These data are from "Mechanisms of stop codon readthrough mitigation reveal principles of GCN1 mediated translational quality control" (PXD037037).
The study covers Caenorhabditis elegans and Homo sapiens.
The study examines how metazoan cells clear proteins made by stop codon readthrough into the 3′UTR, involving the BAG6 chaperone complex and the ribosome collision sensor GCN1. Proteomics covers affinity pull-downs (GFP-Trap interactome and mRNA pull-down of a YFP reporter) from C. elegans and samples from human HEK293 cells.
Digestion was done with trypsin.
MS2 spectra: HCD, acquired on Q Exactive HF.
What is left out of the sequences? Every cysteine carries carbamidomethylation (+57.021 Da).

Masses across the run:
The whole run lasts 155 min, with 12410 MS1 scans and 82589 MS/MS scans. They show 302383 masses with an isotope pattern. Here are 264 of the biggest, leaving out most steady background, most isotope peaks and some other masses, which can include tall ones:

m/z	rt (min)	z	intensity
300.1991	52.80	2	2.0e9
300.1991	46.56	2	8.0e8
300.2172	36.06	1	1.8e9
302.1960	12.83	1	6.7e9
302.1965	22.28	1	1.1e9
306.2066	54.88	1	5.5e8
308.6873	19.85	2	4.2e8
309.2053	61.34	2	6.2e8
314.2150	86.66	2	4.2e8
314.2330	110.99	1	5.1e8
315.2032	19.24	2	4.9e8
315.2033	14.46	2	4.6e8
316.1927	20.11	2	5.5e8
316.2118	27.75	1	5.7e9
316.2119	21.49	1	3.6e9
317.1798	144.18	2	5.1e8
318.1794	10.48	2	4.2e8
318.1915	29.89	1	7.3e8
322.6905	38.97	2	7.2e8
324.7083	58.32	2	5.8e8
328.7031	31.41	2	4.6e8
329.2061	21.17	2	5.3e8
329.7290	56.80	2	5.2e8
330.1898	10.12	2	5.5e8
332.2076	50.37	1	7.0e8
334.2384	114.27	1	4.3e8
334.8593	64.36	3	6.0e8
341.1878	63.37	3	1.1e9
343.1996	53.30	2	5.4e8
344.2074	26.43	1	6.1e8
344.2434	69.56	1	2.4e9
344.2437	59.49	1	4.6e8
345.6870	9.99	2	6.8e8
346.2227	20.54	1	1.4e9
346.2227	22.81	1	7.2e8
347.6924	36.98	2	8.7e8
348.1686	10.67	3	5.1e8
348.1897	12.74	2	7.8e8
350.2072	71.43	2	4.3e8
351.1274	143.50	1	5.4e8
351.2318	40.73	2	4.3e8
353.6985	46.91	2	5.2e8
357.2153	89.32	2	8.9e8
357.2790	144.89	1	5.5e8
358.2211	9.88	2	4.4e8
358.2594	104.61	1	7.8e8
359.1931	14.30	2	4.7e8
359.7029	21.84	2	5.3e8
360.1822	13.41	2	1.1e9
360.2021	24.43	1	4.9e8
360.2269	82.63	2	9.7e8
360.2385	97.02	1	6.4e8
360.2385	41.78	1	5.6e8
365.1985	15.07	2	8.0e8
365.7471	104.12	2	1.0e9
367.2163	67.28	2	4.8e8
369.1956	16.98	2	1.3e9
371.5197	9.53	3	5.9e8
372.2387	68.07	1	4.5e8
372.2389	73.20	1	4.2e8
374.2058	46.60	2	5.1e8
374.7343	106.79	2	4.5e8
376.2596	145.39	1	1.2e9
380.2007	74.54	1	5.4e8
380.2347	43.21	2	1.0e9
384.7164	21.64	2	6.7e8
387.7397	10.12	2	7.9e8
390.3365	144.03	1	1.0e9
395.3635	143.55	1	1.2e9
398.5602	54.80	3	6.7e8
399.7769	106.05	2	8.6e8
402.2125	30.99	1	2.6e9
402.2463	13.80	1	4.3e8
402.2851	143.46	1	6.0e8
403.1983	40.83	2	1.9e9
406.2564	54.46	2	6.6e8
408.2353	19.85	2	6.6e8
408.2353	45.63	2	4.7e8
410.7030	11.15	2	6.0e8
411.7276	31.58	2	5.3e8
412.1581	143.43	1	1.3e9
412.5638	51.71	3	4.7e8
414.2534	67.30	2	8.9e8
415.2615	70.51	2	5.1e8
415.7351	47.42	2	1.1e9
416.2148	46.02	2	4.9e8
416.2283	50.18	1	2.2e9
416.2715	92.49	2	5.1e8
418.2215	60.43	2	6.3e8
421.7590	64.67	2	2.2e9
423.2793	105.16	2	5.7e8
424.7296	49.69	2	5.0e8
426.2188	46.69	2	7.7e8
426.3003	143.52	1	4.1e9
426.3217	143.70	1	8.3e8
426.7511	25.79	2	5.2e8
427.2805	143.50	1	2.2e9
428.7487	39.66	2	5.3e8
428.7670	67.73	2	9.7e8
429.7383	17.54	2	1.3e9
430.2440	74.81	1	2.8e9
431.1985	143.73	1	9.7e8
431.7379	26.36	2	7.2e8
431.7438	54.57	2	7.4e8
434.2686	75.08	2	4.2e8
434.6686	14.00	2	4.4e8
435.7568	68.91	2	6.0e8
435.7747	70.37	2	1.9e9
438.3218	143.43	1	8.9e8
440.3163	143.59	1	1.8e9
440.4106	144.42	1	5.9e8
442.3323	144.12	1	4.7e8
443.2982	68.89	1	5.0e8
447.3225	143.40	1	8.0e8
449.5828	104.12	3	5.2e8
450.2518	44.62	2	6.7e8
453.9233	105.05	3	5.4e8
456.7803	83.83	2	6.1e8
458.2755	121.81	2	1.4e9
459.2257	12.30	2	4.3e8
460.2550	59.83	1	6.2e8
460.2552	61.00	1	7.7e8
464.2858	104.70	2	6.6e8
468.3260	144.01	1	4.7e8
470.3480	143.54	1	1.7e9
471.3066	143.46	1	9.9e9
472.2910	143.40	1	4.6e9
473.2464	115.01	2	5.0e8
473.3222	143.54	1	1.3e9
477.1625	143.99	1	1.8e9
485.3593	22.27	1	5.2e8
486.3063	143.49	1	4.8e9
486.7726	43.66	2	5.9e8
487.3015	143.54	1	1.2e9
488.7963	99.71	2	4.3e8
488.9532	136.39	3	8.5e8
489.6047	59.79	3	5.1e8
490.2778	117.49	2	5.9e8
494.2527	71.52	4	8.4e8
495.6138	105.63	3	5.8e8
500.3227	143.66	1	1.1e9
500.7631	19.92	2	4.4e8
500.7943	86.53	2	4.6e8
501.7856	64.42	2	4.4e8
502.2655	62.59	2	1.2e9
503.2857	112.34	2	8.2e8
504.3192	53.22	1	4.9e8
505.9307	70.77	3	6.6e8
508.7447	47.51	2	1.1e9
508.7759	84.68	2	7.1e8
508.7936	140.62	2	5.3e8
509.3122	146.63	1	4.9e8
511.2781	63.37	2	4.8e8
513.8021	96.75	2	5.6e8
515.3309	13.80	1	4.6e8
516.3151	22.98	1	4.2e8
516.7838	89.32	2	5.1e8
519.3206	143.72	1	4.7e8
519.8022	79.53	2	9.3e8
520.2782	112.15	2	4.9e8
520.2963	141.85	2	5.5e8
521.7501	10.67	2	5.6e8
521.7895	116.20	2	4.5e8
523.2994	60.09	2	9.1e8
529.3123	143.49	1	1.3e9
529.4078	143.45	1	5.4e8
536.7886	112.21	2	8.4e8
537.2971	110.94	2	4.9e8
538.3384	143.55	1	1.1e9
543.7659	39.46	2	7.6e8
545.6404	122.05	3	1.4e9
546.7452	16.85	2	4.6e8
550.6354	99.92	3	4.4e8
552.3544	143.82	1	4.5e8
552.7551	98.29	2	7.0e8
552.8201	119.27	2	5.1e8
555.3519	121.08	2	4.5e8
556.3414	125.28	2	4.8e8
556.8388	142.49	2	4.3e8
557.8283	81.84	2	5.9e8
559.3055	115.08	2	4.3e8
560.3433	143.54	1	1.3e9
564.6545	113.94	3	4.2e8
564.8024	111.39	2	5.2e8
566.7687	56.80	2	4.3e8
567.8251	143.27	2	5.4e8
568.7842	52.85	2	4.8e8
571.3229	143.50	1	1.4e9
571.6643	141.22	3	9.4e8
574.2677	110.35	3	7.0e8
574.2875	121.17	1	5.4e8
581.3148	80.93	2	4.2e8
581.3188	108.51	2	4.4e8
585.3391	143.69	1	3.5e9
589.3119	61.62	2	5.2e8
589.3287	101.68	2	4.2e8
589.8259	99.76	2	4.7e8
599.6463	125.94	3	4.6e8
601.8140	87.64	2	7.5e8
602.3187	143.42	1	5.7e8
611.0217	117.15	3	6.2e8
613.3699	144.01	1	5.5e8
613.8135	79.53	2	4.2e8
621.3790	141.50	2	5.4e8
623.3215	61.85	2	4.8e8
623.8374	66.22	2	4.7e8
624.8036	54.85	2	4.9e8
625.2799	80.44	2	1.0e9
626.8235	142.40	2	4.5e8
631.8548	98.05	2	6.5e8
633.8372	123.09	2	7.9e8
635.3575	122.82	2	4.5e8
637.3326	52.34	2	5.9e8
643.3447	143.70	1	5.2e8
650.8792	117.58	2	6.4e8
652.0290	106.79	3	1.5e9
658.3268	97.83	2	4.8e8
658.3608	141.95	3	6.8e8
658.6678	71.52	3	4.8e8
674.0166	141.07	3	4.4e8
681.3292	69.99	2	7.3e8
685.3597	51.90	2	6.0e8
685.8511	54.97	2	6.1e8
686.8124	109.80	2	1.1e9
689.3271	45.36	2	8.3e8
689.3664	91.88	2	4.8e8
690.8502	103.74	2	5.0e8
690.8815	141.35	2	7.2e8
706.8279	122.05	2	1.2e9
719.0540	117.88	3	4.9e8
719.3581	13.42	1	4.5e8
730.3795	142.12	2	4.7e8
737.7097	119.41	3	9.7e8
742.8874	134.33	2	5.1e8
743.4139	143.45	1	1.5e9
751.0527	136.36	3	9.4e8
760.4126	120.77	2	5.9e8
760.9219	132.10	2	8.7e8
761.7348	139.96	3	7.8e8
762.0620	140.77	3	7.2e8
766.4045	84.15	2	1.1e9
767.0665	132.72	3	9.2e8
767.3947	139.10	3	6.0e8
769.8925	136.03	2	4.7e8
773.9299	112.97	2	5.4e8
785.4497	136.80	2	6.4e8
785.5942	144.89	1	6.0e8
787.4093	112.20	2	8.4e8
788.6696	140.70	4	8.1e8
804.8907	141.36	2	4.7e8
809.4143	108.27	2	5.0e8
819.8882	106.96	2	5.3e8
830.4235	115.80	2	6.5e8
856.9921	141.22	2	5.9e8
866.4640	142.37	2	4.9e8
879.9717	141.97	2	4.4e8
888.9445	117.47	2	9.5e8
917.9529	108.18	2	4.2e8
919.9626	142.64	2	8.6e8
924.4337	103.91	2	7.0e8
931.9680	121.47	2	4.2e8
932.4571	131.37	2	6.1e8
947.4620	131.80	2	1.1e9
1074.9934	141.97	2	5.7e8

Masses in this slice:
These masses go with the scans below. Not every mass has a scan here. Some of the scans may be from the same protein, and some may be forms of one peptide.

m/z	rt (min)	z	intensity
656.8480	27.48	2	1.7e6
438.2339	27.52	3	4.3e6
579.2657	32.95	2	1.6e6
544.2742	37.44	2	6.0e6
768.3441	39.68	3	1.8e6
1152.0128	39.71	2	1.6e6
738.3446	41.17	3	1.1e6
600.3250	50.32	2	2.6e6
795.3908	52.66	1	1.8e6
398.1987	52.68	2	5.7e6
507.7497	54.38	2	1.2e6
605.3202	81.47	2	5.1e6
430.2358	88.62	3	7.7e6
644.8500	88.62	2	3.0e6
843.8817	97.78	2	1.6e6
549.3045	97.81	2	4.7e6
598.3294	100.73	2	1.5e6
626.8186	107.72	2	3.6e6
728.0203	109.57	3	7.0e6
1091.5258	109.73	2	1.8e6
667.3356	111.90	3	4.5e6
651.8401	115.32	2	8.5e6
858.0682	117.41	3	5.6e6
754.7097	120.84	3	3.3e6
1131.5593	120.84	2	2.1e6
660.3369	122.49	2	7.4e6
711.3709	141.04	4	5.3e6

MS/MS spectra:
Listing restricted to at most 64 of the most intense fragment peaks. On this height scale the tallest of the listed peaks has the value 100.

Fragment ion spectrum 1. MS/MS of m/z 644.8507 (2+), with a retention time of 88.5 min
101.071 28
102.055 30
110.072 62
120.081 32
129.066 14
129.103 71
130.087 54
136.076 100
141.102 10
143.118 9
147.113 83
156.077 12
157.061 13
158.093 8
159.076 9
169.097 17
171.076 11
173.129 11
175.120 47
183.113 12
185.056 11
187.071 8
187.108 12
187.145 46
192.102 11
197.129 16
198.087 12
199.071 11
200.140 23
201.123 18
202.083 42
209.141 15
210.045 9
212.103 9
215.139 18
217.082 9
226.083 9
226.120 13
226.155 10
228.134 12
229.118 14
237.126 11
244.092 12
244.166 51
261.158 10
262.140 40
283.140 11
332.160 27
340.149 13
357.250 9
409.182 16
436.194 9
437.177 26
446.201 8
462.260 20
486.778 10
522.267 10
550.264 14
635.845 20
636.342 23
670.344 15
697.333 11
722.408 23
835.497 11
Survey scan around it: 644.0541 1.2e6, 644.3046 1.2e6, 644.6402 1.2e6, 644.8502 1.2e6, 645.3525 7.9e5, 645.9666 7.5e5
Candidate: QSTHIFLSLDK
Certainty: 99%
Annotation: 101.071: a1, 110.072: immonium H, 120.081: immonium F, 129.103: y1-H2O, 130.087: y1-NH3, 147.113: y1, 198.087: b2-H2O, 199.071: b2-NH3, 262.140: y2, 436.194: b4-H2O, 437.177: b4-NH3, 462.260: y4, 486.778: y8(2+), 550.264: b5-NH3, 635.845: precursor-H2O(2+), 636.342: precursor-NH3(2+), 697.333: b6-NH3, 722.408: y6, 835.497: y7

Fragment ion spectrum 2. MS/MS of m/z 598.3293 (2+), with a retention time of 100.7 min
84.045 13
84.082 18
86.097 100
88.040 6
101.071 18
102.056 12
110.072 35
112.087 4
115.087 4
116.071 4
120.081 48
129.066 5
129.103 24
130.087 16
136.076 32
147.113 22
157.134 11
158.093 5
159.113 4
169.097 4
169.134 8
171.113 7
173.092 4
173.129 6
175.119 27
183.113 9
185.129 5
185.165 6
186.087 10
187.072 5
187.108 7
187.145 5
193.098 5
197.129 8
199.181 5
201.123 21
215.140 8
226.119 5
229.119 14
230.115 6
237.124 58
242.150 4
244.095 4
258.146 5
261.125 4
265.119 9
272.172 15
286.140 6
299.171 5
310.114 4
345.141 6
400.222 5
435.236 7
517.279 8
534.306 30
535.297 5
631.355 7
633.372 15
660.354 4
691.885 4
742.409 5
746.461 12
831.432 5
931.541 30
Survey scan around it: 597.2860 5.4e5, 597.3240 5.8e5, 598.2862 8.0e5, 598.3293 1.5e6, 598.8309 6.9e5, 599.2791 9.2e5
Candidate: TYGQLVPYVR
Certainty: 99%
Annotation: 84.045: immonium Q-NH3, 86.097: immonium L/I, 101.071: immonium Q, 112.087: immonium R-NH3, 136.076: immonium Y, 158.093: y1-NH3, 175.119: y1, 237.124: a2, 265.119: b2, 299.171: internal GQL, 517.279: y4-NH3, 534.306: y4, 633.372: y5, 746.461: y6, 931.541: y8

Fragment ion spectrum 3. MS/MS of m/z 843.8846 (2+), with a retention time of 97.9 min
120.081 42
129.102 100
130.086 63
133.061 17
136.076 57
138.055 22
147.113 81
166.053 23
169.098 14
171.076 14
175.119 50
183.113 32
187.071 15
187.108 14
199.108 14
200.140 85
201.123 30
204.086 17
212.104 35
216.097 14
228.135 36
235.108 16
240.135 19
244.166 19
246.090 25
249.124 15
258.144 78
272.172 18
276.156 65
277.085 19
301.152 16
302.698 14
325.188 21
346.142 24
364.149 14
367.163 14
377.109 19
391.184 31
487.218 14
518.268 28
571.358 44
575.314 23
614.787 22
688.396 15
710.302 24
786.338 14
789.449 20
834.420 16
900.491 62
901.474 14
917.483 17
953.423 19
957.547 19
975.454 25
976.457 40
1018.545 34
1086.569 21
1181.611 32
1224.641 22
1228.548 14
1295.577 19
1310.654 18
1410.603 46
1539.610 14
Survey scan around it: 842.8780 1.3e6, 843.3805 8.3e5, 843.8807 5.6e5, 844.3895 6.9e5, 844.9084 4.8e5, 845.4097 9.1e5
Candidate: DNM[Oxidation]EYTQTLTGLER
Certainty: 80%
Annotation: 136.076: immonium Y, 175.119: y1, 377.109: b3, 575.314: y5, 688.396: y6, 789.449: y7, 900.491: y8-NH3, 1018.545: y9, 1181.611: y10, 1310.654: y11

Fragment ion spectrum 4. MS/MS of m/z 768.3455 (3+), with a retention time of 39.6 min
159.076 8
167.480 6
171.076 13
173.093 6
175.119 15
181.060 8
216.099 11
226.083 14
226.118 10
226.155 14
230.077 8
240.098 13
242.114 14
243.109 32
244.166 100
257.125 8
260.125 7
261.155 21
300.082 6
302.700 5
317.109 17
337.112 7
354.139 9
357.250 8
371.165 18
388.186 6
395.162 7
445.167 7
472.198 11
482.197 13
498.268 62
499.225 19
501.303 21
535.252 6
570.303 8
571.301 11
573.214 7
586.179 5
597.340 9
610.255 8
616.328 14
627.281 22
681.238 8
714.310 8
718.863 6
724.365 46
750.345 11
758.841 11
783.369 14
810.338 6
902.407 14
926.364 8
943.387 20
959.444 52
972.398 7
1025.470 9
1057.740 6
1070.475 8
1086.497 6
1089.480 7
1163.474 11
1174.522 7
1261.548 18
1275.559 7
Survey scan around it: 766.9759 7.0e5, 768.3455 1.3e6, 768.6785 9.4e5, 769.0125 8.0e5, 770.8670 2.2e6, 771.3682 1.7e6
Candidate: NQQQQSNDVSSQGGNDDGSIPK
Certainty: 99%
Annotation: 216.099: internal QS, 226.083: b2-NH3, 226.155: y2-H2O, 230.077: internal ND, 243.109: b2, 244.166: y2, 257.125: internal QQ, 317.109: internal SND, 354.139: b3-NH3, 357.250: y3, 371.165: b3, 445.167: internal QSND, 482.197: b4-NH3, 499.225: b4, 501.303: y5, 535.252: y11-H2O(2+), 610.255: b5-NH3, 616.328: y6, 627.281: b5, 714.310: b6, 810.338: b7-H2O, 902.407: y9, 926.364: b8-NH3, 943.387: b8, 959.444: y10, 1070.475: y11-NH3, 1174.522: y12, 1261.548: y13

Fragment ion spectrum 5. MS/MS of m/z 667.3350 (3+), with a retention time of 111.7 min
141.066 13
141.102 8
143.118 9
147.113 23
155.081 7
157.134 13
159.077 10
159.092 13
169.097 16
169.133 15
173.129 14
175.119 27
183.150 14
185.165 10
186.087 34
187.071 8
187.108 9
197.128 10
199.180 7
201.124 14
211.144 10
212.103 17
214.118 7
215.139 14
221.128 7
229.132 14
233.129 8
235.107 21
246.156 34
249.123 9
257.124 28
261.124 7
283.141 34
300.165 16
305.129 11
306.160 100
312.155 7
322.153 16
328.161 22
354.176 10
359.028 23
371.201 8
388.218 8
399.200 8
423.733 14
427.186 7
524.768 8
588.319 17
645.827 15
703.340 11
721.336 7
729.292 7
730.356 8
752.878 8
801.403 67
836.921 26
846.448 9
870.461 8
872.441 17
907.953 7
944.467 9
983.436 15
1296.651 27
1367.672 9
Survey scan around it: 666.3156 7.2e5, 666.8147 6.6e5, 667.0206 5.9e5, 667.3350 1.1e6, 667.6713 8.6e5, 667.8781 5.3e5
Candidate: GGAAAAPVDDTIDVGRLDMR
Certainty: 99%
Annotation: 141.102: internal AP-CO, 169.097: internal AP, 169.133: internal PV-CO, 175.119: y1, 186.087: b3, 197.128: internal PV, 214.118: internal AAA, 215.139: internal TI, 257.124: b4, 300.165: a5, 306.160: y2, 312.155: internal PVD, 328.161: b5, 371.201: a6, 399.200: b6, 423.733: y7(2+), 588.319: y10(2+), 645.827: y11(2+), 703.340: y12(2+), 752.878: y13(2+), 801.403: y14(2+), 836.921: y15(2+), 872.441: y16(2+), 907.953: y17(2+), 944.467: y8-NH3

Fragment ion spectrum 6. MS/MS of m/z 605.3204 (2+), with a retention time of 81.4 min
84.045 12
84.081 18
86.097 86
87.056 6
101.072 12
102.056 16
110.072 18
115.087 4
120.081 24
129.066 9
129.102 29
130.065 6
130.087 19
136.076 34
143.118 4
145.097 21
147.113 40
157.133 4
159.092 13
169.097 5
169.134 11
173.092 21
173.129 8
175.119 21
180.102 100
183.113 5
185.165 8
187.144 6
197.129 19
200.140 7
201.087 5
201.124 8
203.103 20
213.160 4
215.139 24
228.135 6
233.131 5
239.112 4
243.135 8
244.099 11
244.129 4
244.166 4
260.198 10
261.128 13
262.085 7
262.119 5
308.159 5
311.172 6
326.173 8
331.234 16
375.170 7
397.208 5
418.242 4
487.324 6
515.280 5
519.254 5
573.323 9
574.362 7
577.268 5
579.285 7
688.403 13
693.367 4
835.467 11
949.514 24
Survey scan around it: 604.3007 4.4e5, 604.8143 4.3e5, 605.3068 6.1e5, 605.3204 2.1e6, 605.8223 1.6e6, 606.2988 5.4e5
Candidate: LM[Oxidation]NFNSGVALK
Certainty: 99%
Annotation: 84.081: immonium K-NH3, 86.097: immonium L/I, 87.056: immonium N, 120.081: immonium F, 129.102: y1-H2O, 130.087: y1-NH3, 147.113: y1, 197.129: b2-CH4SO, 228.135: internal GVA, 233.131: a2, 244.129: internal SGV, 244.166: y5(2+), 260.198: y2, 261.128: b2, 311.172: b3-CH4SO, 331.234: y3, 375.170: b3, 418.242: y8(2+), 487.324: y5, 573.323: precursor-CH4SO(2+), 574.362: y6, 688.403: y7, 835.467: y8, 949.514: y9

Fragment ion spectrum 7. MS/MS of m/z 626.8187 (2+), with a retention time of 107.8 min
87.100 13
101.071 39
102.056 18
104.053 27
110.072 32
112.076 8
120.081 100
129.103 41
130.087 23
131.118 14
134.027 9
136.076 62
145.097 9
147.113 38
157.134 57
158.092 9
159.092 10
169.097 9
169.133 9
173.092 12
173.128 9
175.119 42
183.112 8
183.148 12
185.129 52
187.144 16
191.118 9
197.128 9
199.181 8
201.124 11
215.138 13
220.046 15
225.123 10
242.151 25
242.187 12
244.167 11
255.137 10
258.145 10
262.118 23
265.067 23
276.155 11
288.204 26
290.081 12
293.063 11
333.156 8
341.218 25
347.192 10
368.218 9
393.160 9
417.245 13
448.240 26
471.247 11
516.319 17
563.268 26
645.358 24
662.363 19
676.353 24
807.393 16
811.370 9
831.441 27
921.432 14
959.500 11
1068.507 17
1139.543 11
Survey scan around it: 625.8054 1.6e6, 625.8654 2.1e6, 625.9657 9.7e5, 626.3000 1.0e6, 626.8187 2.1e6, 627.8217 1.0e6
Candidate: IAFNMIDTAEK
Certainty: 99%
Annotation: 102.056: immonium E, 104.053: immonium M, 120.081: immonium F, 129.103: y1-H2O, 130.087: y1-NH3, 147.113: y1, 157.134: a2, 185.129: b2, 258.145: y2-H2O, 276.155: y2, 333.156: internal AFN, 347.192: y3, 393.160: internal FNM, 448.240: y4, 563.268: y5, 676.353: y6, 807.393: y7, 921.432: y8, 1068.507: y9, 1139.543: y10

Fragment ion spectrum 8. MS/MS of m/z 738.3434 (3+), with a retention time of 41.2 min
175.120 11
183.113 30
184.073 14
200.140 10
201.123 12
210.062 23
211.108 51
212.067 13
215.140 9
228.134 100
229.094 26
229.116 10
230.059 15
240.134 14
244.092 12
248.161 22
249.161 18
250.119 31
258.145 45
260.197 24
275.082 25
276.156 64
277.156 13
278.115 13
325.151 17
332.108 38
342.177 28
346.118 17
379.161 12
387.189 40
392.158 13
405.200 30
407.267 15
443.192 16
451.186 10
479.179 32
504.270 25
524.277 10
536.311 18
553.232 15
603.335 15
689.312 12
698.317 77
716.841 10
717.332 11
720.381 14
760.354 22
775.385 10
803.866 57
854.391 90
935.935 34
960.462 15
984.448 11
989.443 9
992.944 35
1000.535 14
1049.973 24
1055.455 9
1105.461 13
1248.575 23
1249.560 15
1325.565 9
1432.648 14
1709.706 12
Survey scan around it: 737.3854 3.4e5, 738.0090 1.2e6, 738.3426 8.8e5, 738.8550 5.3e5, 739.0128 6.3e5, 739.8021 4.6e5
Candidate: INNYTSSSNDRGQGDVVEEK isolated at M+1
Certainty: 99%
Annotation: 200.140: a2, 201.123: internal VE-CO, 211.108: b2-NH3, 228.134: b2, 229.094: internal NN, 229.116: internal VE, 250.119: internal NY-CO, 258.145: y2-H2O, 276.156: y2, 278.115: internal NY, 325.151: b3-NH3, 342.177: b3, 379.161: internal NYT, 387.189: y3-H2O, 392.158: internal NNY, 405.200: y3, 504.270: y4, 603.335: y5, 716.841: y13(2+), 760.354: y14(2+), 775.385: y7, 803.866: y15(2+), 854.391: y16(2+), 935.935: y17(2+), 960.462: y9, 984.448: y18-NH3(2+), 992.944: y18(2+), 1049.973: y19(2+), 1432.648: y13

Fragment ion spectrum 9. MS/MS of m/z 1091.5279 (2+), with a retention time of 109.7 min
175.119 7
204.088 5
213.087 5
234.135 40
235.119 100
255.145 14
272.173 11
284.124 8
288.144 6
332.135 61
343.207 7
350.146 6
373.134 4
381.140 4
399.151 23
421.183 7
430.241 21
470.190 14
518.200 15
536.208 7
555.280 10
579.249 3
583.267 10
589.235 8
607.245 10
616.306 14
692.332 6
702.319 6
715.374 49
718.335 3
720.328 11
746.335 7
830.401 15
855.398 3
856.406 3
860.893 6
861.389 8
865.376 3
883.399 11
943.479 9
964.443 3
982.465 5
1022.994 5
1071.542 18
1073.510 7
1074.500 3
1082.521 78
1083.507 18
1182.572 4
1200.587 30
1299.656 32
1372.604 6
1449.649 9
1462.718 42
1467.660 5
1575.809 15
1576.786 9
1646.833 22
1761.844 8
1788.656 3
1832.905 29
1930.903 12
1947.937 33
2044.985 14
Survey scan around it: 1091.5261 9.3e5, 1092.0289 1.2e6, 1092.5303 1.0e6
Candidate: HPDADALYVEQIDVGESAPR
Certainty: 99%
Annotation: 175.119: y1, 213.087: internal PD, 235.119: b2, 255.145: y2-NH3, 272.173: y2, 284.124: internal PDA, 332.135: b3-H2O, 343.207: y3, 350.146: b3, 373.134: internal DADA, 399.151: internal PDAD, 421.183: b4, 430.241: y4, 470.190: internal PDADA, 518.200: b5-H2O, 536.208: b5, 579.249: a6, 589.235: b6-H2O, 607.245: b6, 616.306: y6, 692.332: a7, 702.319: b7-H2O, 715.374: y7, 720.328: b7, 830.401: y8, 855.398: a8, 856.406: a8+i, 865.376: b8-H2O, 883.399: b8, 943.479: y9, 964.443: b9-H2O, 982.465: b9, 1022.994: y19(2+), 1071.542: y10, 1082.521: precursor-H2O(2+), 1182.572: y11-H2O, 1200.587: y11, 1299.656: y12, 1449.649: b13-H2O, 1462.718: y13, 1467.660: b13, 1575.809: y14, 1646.833: y15, 1761.844: y16, 1832.905: y17, 1930.903: y18-NH3, 1947.937: y18, 2044.985: y19

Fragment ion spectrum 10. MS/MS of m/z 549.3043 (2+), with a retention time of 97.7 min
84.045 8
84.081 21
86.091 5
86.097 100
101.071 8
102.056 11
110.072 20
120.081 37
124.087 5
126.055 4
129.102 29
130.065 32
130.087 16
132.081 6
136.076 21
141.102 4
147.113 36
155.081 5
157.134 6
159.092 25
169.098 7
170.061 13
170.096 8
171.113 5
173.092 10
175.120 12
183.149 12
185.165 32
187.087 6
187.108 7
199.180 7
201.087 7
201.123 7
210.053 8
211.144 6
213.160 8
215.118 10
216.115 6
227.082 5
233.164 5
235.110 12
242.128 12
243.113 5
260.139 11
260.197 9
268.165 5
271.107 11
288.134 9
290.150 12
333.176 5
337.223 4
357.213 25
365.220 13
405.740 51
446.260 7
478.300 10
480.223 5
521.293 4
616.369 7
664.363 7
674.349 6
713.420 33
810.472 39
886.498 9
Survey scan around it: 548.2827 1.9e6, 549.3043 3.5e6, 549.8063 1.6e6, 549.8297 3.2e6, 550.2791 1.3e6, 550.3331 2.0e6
Candidate: WTPPAVIGEK
Certainty: 99%
Annotation: 84.045: immonium E-H2O, 84.081: immonium K-NH3, 86.097: immonium L/I, 102.056: immonium E, 129.102: y1-H2O, 130.087: y1-NH3, 141.102: internal PA-CO, 147.113: y1, 159.092: immonium W, 169.098: internal PA, 171.113: internal AV, 185.165: internal VI-CO, 213.160: internal VI, 260.139: a2, 268.165: internal PAV, 288.134: b2, 333.176: y3, 357.213: y7(2+), 365.220: internal PPAV, 405.740: y8(2+), 446.260: y4, 478.300: internal PPAVI, 616.369: y6, 713.420: y7, 810.472: y8

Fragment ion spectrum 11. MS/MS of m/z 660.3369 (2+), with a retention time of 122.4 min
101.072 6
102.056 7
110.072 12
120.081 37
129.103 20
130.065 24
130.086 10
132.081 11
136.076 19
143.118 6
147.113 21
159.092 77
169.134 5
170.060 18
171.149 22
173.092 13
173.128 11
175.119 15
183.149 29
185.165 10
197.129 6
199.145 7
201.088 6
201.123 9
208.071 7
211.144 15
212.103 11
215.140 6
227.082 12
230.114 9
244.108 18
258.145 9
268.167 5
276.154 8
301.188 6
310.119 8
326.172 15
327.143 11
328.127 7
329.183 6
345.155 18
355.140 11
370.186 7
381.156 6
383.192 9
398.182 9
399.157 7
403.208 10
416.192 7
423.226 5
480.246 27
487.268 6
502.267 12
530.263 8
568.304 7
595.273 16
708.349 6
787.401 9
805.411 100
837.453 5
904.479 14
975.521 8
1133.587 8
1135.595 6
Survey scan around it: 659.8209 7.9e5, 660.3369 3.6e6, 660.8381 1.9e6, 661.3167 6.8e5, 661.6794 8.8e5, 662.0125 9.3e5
Candidate: WGTAVPLDGFEK
Certainty: 99%
Annotation: 102.056: immonium E, 120.081: immonium F, 129.103: y1-H2O, 130.086: y1-NH3, 147.113: y1, 159.092: immonium W, 169.134: internal VP-CO, 173.092: internal TA, 183.149: internal PL-CO, 197.129: internal VP, 211.144: internal PL, 212.103: internal GTA-H2O, 230.114: internal GTA, 244.108: b2, 258.145: y2-H2O, 268.167: internal AVP, 276.154: y2, 326.172: internal PLD, 327.143: b3-H2O, 329.183: internal GTAV, 345.155: b3, 383.192: internal PLDG, 398.182: b4-H2O, 403.208: y7(2+), 416.192: b4, 423.226: y3, 480.246: y4, 530.263: internal PLDGF, 595.273: y5, 708.349: y6, 787.401: y7-H2O, 805.411: y7, 904.479: y8, 975.521: y9, 1133.587: y11

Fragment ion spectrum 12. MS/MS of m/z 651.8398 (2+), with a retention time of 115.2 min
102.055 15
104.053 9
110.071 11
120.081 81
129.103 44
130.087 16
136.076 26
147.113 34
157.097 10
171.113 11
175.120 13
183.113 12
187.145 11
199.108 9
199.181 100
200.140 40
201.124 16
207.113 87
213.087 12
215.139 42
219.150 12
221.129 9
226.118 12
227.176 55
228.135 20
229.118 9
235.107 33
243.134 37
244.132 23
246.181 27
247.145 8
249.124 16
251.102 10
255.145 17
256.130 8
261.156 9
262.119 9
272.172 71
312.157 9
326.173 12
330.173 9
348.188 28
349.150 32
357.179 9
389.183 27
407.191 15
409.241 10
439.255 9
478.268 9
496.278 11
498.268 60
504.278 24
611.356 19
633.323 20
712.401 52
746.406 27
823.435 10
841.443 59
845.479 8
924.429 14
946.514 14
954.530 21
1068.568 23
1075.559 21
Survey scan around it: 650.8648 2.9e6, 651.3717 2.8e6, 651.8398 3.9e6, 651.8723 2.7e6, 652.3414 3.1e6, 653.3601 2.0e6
Candidate: SFNLETLPEPR
Certainty: 99%
Annotation: 102.055: immonium E, 120.081: immonium F, 175.120: y1, 207.113: a2, 235.107: b2, 255.145: y2-NH3, 272.172: y2, 348.188: y6-NH3(2+), 349.150: b3, 357.179: internal NLE, 498.268: y4, 611.356: y5, 712.401: y6, 823.435: y7-H2O, 841.443: y7, 954.530: y8, 1068.568: y9

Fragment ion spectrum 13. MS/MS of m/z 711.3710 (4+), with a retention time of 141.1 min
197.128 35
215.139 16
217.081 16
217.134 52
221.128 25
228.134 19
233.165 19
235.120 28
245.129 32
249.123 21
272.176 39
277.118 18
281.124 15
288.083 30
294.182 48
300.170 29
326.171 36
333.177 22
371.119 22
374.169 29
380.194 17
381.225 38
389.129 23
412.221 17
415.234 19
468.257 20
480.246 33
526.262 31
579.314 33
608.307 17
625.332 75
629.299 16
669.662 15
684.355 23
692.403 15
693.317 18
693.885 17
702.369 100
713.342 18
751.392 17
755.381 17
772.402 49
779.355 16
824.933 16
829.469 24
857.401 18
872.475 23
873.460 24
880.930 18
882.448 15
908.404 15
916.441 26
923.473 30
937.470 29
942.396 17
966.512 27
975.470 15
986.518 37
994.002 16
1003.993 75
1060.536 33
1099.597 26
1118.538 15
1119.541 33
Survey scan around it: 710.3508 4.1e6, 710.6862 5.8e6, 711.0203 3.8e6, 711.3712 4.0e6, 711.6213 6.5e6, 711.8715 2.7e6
Candidate: NPSVQVFPVEPFESSVINGLPHSPHK
Certainty: 90%
Annotation: 281.124: b3-H2O, 326.171: internal PVE, 374.169: internal EPF, 380.194: b4-H2O, 381.225: y3, 412.221: internal PSVQ, 468.257: y4, 526.262: b5, 608.307: b6-NH3, 625.332: b6, 684.355: y6-H2O, 702.369: y6, 751.392: y14(2+), 772.402: b7, 824.933: y15(2+), 872.475: y8, 873.460: y16(2+), 986.518: y9, 1099.597: y10
Probable second peptide in the scan: STNGDTFLGGEDFDHALVHHLVGEFK, 4+, precursor 711.34. Ions: 294.182: y2, 480.246: y4, 579.314: y5, 692.403: y6, 966.512: y8

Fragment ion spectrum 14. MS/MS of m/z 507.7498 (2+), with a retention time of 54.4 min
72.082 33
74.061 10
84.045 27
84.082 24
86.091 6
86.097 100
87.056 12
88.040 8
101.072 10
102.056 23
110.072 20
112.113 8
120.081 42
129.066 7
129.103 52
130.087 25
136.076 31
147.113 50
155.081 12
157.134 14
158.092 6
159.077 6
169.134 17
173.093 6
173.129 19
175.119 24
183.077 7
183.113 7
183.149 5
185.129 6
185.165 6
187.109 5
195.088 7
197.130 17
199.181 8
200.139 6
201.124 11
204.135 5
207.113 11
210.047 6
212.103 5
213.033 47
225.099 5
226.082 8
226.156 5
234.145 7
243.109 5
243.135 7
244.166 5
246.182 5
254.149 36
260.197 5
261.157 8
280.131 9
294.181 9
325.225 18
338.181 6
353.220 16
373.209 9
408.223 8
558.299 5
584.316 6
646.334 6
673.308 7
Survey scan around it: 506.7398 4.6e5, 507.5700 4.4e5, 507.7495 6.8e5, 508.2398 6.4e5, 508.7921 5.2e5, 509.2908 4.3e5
Candidate: QNVDYTFK
Certainty: 98%
Annotation: 72.082: immonium V, 74.061: immonium T, 84.045: immonium Q-NH3, 84.082: immonium K-NH3, 87.056: immonium N, 88.040: immonium D, 101.072: a1, 120.081: immonium F, 129.103: y1-H2O, 130.087: y1-NH3, 136.076: immonium Y, 147.113: y1, 225.099: b2-H2O, 226.082: b2-NH3, 243.109: b2, 294.181: y2

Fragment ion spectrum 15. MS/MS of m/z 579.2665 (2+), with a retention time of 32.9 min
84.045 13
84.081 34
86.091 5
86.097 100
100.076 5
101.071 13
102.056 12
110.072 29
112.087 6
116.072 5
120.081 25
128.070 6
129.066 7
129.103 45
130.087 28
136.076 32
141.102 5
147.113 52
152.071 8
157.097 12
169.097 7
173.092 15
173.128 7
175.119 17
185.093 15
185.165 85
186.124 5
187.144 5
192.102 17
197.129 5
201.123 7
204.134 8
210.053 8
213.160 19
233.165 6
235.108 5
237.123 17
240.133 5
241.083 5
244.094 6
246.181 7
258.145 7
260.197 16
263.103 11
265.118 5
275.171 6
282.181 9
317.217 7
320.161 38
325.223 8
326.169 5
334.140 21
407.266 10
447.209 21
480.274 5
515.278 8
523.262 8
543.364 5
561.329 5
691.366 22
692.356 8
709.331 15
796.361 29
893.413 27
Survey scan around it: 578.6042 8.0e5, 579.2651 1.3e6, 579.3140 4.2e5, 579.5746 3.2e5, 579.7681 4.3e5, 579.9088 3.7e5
Candidate: YTPSGEANYR
Certainty: 85%
Annotation: 84.045: immonium E-H2O, 102.056: immonium E, 112.087: immonium R-NH3, 136.076: immonium Y, 175.119: y1, 237.123: a2, 265.118: b2, 447.209: y8(2+), 523.262: y4, 709.331: y6, 796.361: y7, 893.413: y8

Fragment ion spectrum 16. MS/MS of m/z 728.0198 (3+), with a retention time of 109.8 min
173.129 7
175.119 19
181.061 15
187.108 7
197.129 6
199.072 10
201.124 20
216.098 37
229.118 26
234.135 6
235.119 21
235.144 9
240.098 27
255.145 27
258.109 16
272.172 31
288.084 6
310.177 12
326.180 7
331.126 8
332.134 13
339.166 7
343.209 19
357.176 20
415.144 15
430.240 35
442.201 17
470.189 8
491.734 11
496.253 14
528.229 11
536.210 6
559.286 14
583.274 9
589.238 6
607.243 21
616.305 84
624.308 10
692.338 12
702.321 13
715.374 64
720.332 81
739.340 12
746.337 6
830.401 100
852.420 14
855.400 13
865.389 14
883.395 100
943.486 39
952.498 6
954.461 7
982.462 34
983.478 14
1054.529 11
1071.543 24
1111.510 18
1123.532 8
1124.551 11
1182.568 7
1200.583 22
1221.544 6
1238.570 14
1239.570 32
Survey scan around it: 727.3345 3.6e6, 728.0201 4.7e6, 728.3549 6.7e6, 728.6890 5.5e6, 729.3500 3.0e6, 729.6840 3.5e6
The same neutral mass as scan 9, at another charge and at about the same time. The peaks in common include scan 9's y3, y4, y6, y7, y8, y9, y10 and y11.
Candidate: HPDADALYVEQIDVGESAPR
Certainty: 99%
Annotation: 175.119: y1, 201.124: internal VE-CO, 229.118: internal VE, 235.119: b2, 240.098: internal EQ-H2O, 255.145: y2-NH3, 258.109: internal EQ, 272.172: y2, 326.180: y3-NH3, 332.134: b3-H2O, 339.166: internal VEQ-H2O, 343.209: y3, 357.176: internal VEQ, 430.240: y4, 442.201: b8(2+), 470.189: internal PDADA, 491.734: b9(2+), 536.210: b5, 559.286: y5, 583.274: internal PDADAL, 589.238: b6-H2O, 607.243: b6, 616.305: y6, 692.338: a7, 702.321: b7-H2O, 715.374: y7, 720.332: b7, 830.401: y8, 855.400: a8, 865.389: b8-H2O, 883.395: b8, 943.486: y9, 982.462: b9, 1071.543: y10, 1111.510: b10, 1182.568: y11-H2O, 1200.583: y11, 1221.544: b11-H2O, 1239.570: b11

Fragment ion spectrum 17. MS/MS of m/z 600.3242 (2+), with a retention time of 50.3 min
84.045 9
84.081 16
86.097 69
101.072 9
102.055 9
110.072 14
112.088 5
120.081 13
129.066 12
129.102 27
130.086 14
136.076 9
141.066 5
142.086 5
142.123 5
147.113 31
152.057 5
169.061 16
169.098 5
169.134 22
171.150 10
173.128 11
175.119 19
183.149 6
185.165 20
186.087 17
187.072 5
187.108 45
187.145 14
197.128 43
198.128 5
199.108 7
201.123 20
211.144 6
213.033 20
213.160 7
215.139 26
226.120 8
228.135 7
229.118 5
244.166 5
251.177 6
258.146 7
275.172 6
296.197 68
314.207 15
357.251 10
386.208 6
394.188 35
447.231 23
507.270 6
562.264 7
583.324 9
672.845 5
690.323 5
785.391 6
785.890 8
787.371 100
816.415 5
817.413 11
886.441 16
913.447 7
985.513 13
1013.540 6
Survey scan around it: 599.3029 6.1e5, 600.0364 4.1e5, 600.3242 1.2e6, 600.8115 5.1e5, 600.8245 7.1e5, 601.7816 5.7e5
Candidate: ITVVPQDGSQR
Certainty: 99%
Annotation: 84.045: immonium Q-NH3, 86.097: immonium L/I, 101.072: immonium Q, 112.088: immonium R-NH3, 173.128: internal TV-CO, 175.119: y1, 187.145: a2, 197.128: b2-H2O, 201.123: internal TV, 215.139: b2, 226.120: internal PQ, 296.197: b3-H2O, 314.207: b3, 394.188: y7(2+), 447.231: y4, 562.264: y5, 690.323: y6, 787.371: y7, 886.441: y8, 985.513: y9

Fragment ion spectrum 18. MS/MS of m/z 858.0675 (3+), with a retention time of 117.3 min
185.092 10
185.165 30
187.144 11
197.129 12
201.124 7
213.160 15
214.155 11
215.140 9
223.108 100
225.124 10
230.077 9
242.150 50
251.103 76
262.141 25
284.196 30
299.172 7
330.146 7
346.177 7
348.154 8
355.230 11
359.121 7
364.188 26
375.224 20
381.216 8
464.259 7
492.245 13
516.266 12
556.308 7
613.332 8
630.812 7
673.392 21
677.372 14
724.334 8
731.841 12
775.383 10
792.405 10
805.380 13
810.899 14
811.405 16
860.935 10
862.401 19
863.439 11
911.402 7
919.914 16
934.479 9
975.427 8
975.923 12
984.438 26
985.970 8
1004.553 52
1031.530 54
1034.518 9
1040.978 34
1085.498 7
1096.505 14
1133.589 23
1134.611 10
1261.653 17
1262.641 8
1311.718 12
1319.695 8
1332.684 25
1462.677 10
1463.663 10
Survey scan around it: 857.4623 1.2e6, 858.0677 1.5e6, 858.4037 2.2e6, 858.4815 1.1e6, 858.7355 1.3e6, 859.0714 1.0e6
Candidate: SYLQIEDNFSDDNSRN[Deamidated]GQILDK
Certainty: 90%
Annotation: 214.155: internal LQ-CO, 223.108: a2, 230.077: internal DN, 242.150: internal LQ, 251.103: b2, 262.141: y2, 299.172: internal GQI, 346.177: b3-H2O, 359.121: internal EDN, 364.188: b3, 375.224: y3, 492.245: b4, 630.812: y11(2+), 673.392: y6, 731.841: y13(2+), 805.380: y14(2+), 862.401: y15(2+), 911.402: y16-NH3(2+), 919.914: y16(2+), 975.427: y17-H2O(2+), 975.923: y17-NH3(2+), 984.438: y17(2+), 1040.978: y18(2+), 1096.505: y19-NH3(2+), 1462.677: y13

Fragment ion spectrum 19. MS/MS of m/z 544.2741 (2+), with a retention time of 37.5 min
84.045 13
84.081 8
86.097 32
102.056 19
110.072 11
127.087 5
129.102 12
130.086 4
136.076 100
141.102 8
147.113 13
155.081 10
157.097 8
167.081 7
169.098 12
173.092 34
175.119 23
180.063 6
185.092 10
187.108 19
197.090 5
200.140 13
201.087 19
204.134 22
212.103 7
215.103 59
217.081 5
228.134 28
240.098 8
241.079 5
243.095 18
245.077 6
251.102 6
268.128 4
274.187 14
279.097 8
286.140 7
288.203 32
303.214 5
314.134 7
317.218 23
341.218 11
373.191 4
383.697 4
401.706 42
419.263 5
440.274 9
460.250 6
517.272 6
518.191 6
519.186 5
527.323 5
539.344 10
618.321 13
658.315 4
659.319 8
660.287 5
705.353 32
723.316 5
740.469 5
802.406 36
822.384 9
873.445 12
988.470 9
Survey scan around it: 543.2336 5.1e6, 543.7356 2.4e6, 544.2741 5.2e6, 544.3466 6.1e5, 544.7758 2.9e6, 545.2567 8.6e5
Candidate: VDAPSTNEVR
Certainty: 99%
Annotation: 84.045: immonium E-H2O, 102.056: immonium E, 175.119: y1, 187.108: a2, 197.090: b2-H2O, 215.103: b2, 268.128: b3-H2O, 274.187: y2, 286.140: b3, 401.706: y7(2+), 517.272: y4, 618.321: y5, 705.353: y6, 802.406: y7, 873.445: y8, 988.470: y9

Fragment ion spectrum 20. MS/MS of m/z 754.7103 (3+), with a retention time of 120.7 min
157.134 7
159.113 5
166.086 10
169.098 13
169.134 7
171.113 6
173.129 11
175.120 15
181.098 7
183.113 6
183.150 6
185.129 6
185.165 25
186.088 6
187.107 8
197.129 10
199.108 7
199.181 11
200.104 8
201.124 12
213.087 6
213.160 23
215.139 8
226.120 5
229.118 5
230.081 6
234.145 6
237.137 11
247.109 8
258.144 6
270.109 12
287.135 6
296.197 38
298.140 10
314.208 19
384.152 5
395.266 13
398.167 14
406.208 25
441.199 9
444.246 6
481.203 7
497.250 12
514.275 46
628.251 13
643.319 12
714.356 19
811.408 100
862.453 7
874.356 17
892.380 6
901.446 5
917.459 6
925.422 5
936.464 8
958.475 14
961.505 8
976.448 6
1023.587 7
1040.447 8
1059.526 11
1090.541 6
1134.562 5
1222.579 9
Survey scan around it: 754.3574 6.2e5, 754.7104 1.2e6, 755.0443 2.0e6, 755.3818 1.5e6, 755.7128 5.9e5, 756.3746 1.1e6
Candidate: VLTVPGDQTEYTFPAEPNQR
Certainty: 99%
Annotation: 169.098: internal PA, 169.134: internal VP-CO, 173.129: internal TV-CO, 175.120: y1, 183.113: internal TV-H2O, 185.165: a2, 197.129: internal VP, 201.124: internal TV, 213.160: b2, 215.139: internal LT, 270.109: internal PGD, 296.197: b3-H2O, 298.140: internal PAE, 314.208: b3, 395.266: b4-H2O, 398.167: internal PGDQ, 406.208: y7(2+), 497.250: y4-NH3, 514.275: y4, 643.319: y5, 714.356: y6, 811.408: y7, 925.422: y16(2+), 958.475: y8, 1059.526: y9, 1222.579: y10

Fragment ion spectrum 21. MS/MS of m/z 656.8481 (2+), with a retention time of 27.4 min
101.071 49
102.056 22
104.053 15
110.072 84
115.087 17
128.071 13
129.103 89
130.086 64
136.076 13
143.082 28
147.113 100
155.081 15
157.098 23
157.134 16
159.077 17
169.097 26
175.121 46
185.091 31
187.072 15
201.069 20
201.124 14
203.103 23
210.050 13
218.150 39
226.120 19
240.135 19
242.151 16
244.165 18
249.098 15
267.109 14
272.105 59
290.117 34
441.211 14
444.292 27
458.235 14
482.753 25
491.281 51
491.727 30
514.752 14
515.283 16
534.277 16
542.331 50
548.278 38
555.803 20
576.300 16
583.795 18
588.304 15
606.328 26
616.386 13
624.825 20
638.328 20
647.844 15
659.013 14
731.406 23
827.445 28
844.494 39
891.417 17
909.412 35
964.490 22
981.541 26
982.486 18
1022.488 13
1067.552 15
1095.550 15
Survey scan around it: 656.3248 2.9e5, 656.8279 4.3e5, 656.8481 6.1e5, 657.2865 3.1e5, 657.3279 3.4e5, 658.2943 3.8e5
Candidate: TTEHLDRELAK
Certainty: 99%
Annotation: 102.056: immonium E, 110.072: immonium H, 129.103: y1-H2O, 130.086: y1-NH3, 147.113: y1, 185.091: b2-H2O, 201.124: y2-NH3, 203.103: b2, 218.150: y2, 491.281: y8(2+), 491.727: b8(2+), 548.278: b9(2+), 555.803: y9(2+), 583.795: b10(2+), 606.328: y10(2+), 616.386: y5, 647.844: precursor-H2O(2+), 731.406: y6, 844.494: y7, 981.541: y8, 1067.552: a9, 1095.550: b9

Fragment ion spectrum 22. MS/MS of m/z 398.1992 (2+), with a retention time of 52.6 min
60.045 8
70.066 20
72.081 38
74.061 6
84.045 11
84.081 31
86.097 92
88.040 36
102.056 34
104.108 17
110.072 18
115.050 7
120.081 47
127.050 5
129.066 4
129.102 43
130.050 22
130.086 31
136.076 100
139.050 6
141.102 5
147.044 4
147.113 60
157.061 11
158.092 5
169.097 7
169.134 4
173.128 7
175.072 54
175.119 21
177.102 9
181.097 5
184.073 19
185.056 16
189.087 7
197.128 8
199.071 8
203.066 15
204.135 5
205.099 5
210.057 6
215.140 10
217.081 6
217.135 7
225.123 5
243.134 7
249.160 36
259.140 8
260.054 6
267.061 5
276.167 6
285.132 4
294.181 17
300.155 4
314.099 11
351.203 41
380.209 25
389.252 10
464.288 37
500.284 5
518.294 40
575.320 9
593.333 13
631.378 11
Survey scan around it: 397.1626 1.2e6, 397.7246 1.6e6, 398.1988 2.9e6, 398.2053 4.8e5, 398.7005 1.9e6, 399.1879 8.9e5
Candidate: DSELGFK
Certainty: 90%
Annotation: 60.045: immonium S, 84.045: immonium E-H2O, 84.081: immonium K-NH3, 86.097: immonium L/I, 88.040: a1, 102.056: immonium E, 120.081: immonium F, 129.102: y1-H2O, 130.086: y1-NH3, 147.113: y1, 175.072: a2, 177.102: internal GF-CO, 185.056: b2-H2O, 189.087: internal SE-CO, 199.071: internal SE-H2O, 203.066: b2, 205.099: internal GF, 215.140: internal EL-CO, 217.081: internal SE, 225.123: internal EL-H2O, 243.134: internal EL, 294.181: y2, 300.155: internal ELG, 314.099: b3-H2O, 351.203: y3, 464.288: y4, 575.320: y5-H2O, 593.333: y5

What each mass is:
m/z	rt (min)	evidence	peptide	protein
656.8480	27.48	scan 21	TTEHLDRELAK	mars-1
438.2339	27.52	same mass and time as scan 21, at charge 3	TTEHLDRELAK	mars-1
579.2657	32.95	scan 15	YTPSGEANYR	let-805
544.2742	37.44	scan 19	VDAPSTNEVR	let-805
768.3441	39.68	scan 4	NQQQQSNDVSSQGGNDDGSIPK	F32A5.4
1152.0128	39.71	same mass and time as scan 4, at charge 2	NQQQQSNDVSSQGGNDDGSIPK	F32A5.4
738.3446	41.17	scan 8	INNYTSSSNDRGQGDVVEEK isolated at M+1	let-805
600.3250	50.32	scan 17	ITVVPQDGSQR	let-805
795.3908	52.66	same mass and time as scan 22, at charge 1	DSELGFK	let-805
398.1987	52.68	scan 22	DSELGFK	let-805
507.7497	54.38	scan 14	QNVDYTFK	let-805
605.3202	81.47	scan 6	LM[Oxidation]NFNSGVALK	inx-13
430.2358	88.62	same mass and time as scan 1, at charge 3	QSTHIFLSLDK	mars-1
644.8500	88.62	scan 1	QSTHIFLSLDK	mars-1
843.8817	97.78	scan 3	DNM[Oxidation]EYTQTLTGLER (uncertain)	let-805, if the peptide is right
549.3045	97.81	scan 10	WTPPAVIGEK	let-805
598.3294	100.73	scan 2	TYGQLVPYVR	let-805
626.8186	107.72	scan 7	IAFNMIDTAEK	cysl-2
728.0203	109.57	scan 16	HPDADALYVEQIDVGESAPR	mars-1
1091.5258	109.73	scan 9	HPDADALYVEQIDVGESAPR	mars-1
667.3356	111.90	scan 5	GGAAAAPVDDTIDVGRLDMR	mars-1
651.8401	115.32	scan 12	SFNLETLPEPR	let-805
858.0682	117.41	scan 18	SYLQIEDNFSDDNSRN[Deamidated]GQILDK	inx-13
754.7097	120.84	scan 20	VLTVPGDQTEYTFPAEPNQR	let-805
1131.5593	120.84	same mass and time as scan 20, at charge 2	VLTVPGDQTEYTFPAEPNQR	let-805
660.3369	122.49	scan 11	WGTAVPLDGFEK	mars-1
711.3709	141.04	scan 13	NPSVQVFPVEPFESSVINGLPHSPHK	cysl-2

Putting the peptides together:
- Scans 1, 5, 9, 11, 16 and 21: 5 peptides of Methionine--tRNA ligase, cytoplasmic (mars-1, Q20970). These scans cover residues 217-227, 232-242, 274-285, 744-763 and 773-792 of its 917 residues.
- Scans 2, 8, 10, 12, 14, 15, 17, 19, 20 and 22: 10 peptides of Fibronectin type-III domain-containing protein (let-805, Q9UB28). These scans cover residues 503-510, 947-956, 1652-1662, 1822-1831, 1862-1881, 2757-2766, 3157-3163, 3376-3385, 3843-3853 and 4419-4438 of its 4450 residues. Scan 3 may belong here too.
- Scans 6 and 18: 2 peptides of Innexin (inx-13, O44887). These scans cover residues 121-131 and 308-329 of its 385 residues.
- Scans 7 and 13: 2 peptides of Bifunctional L-3-cyanoalanine synthase/cysteine synthase (cysl-2, O45679). These scans cover residues 50-60 and 198-223 of its 337 residues.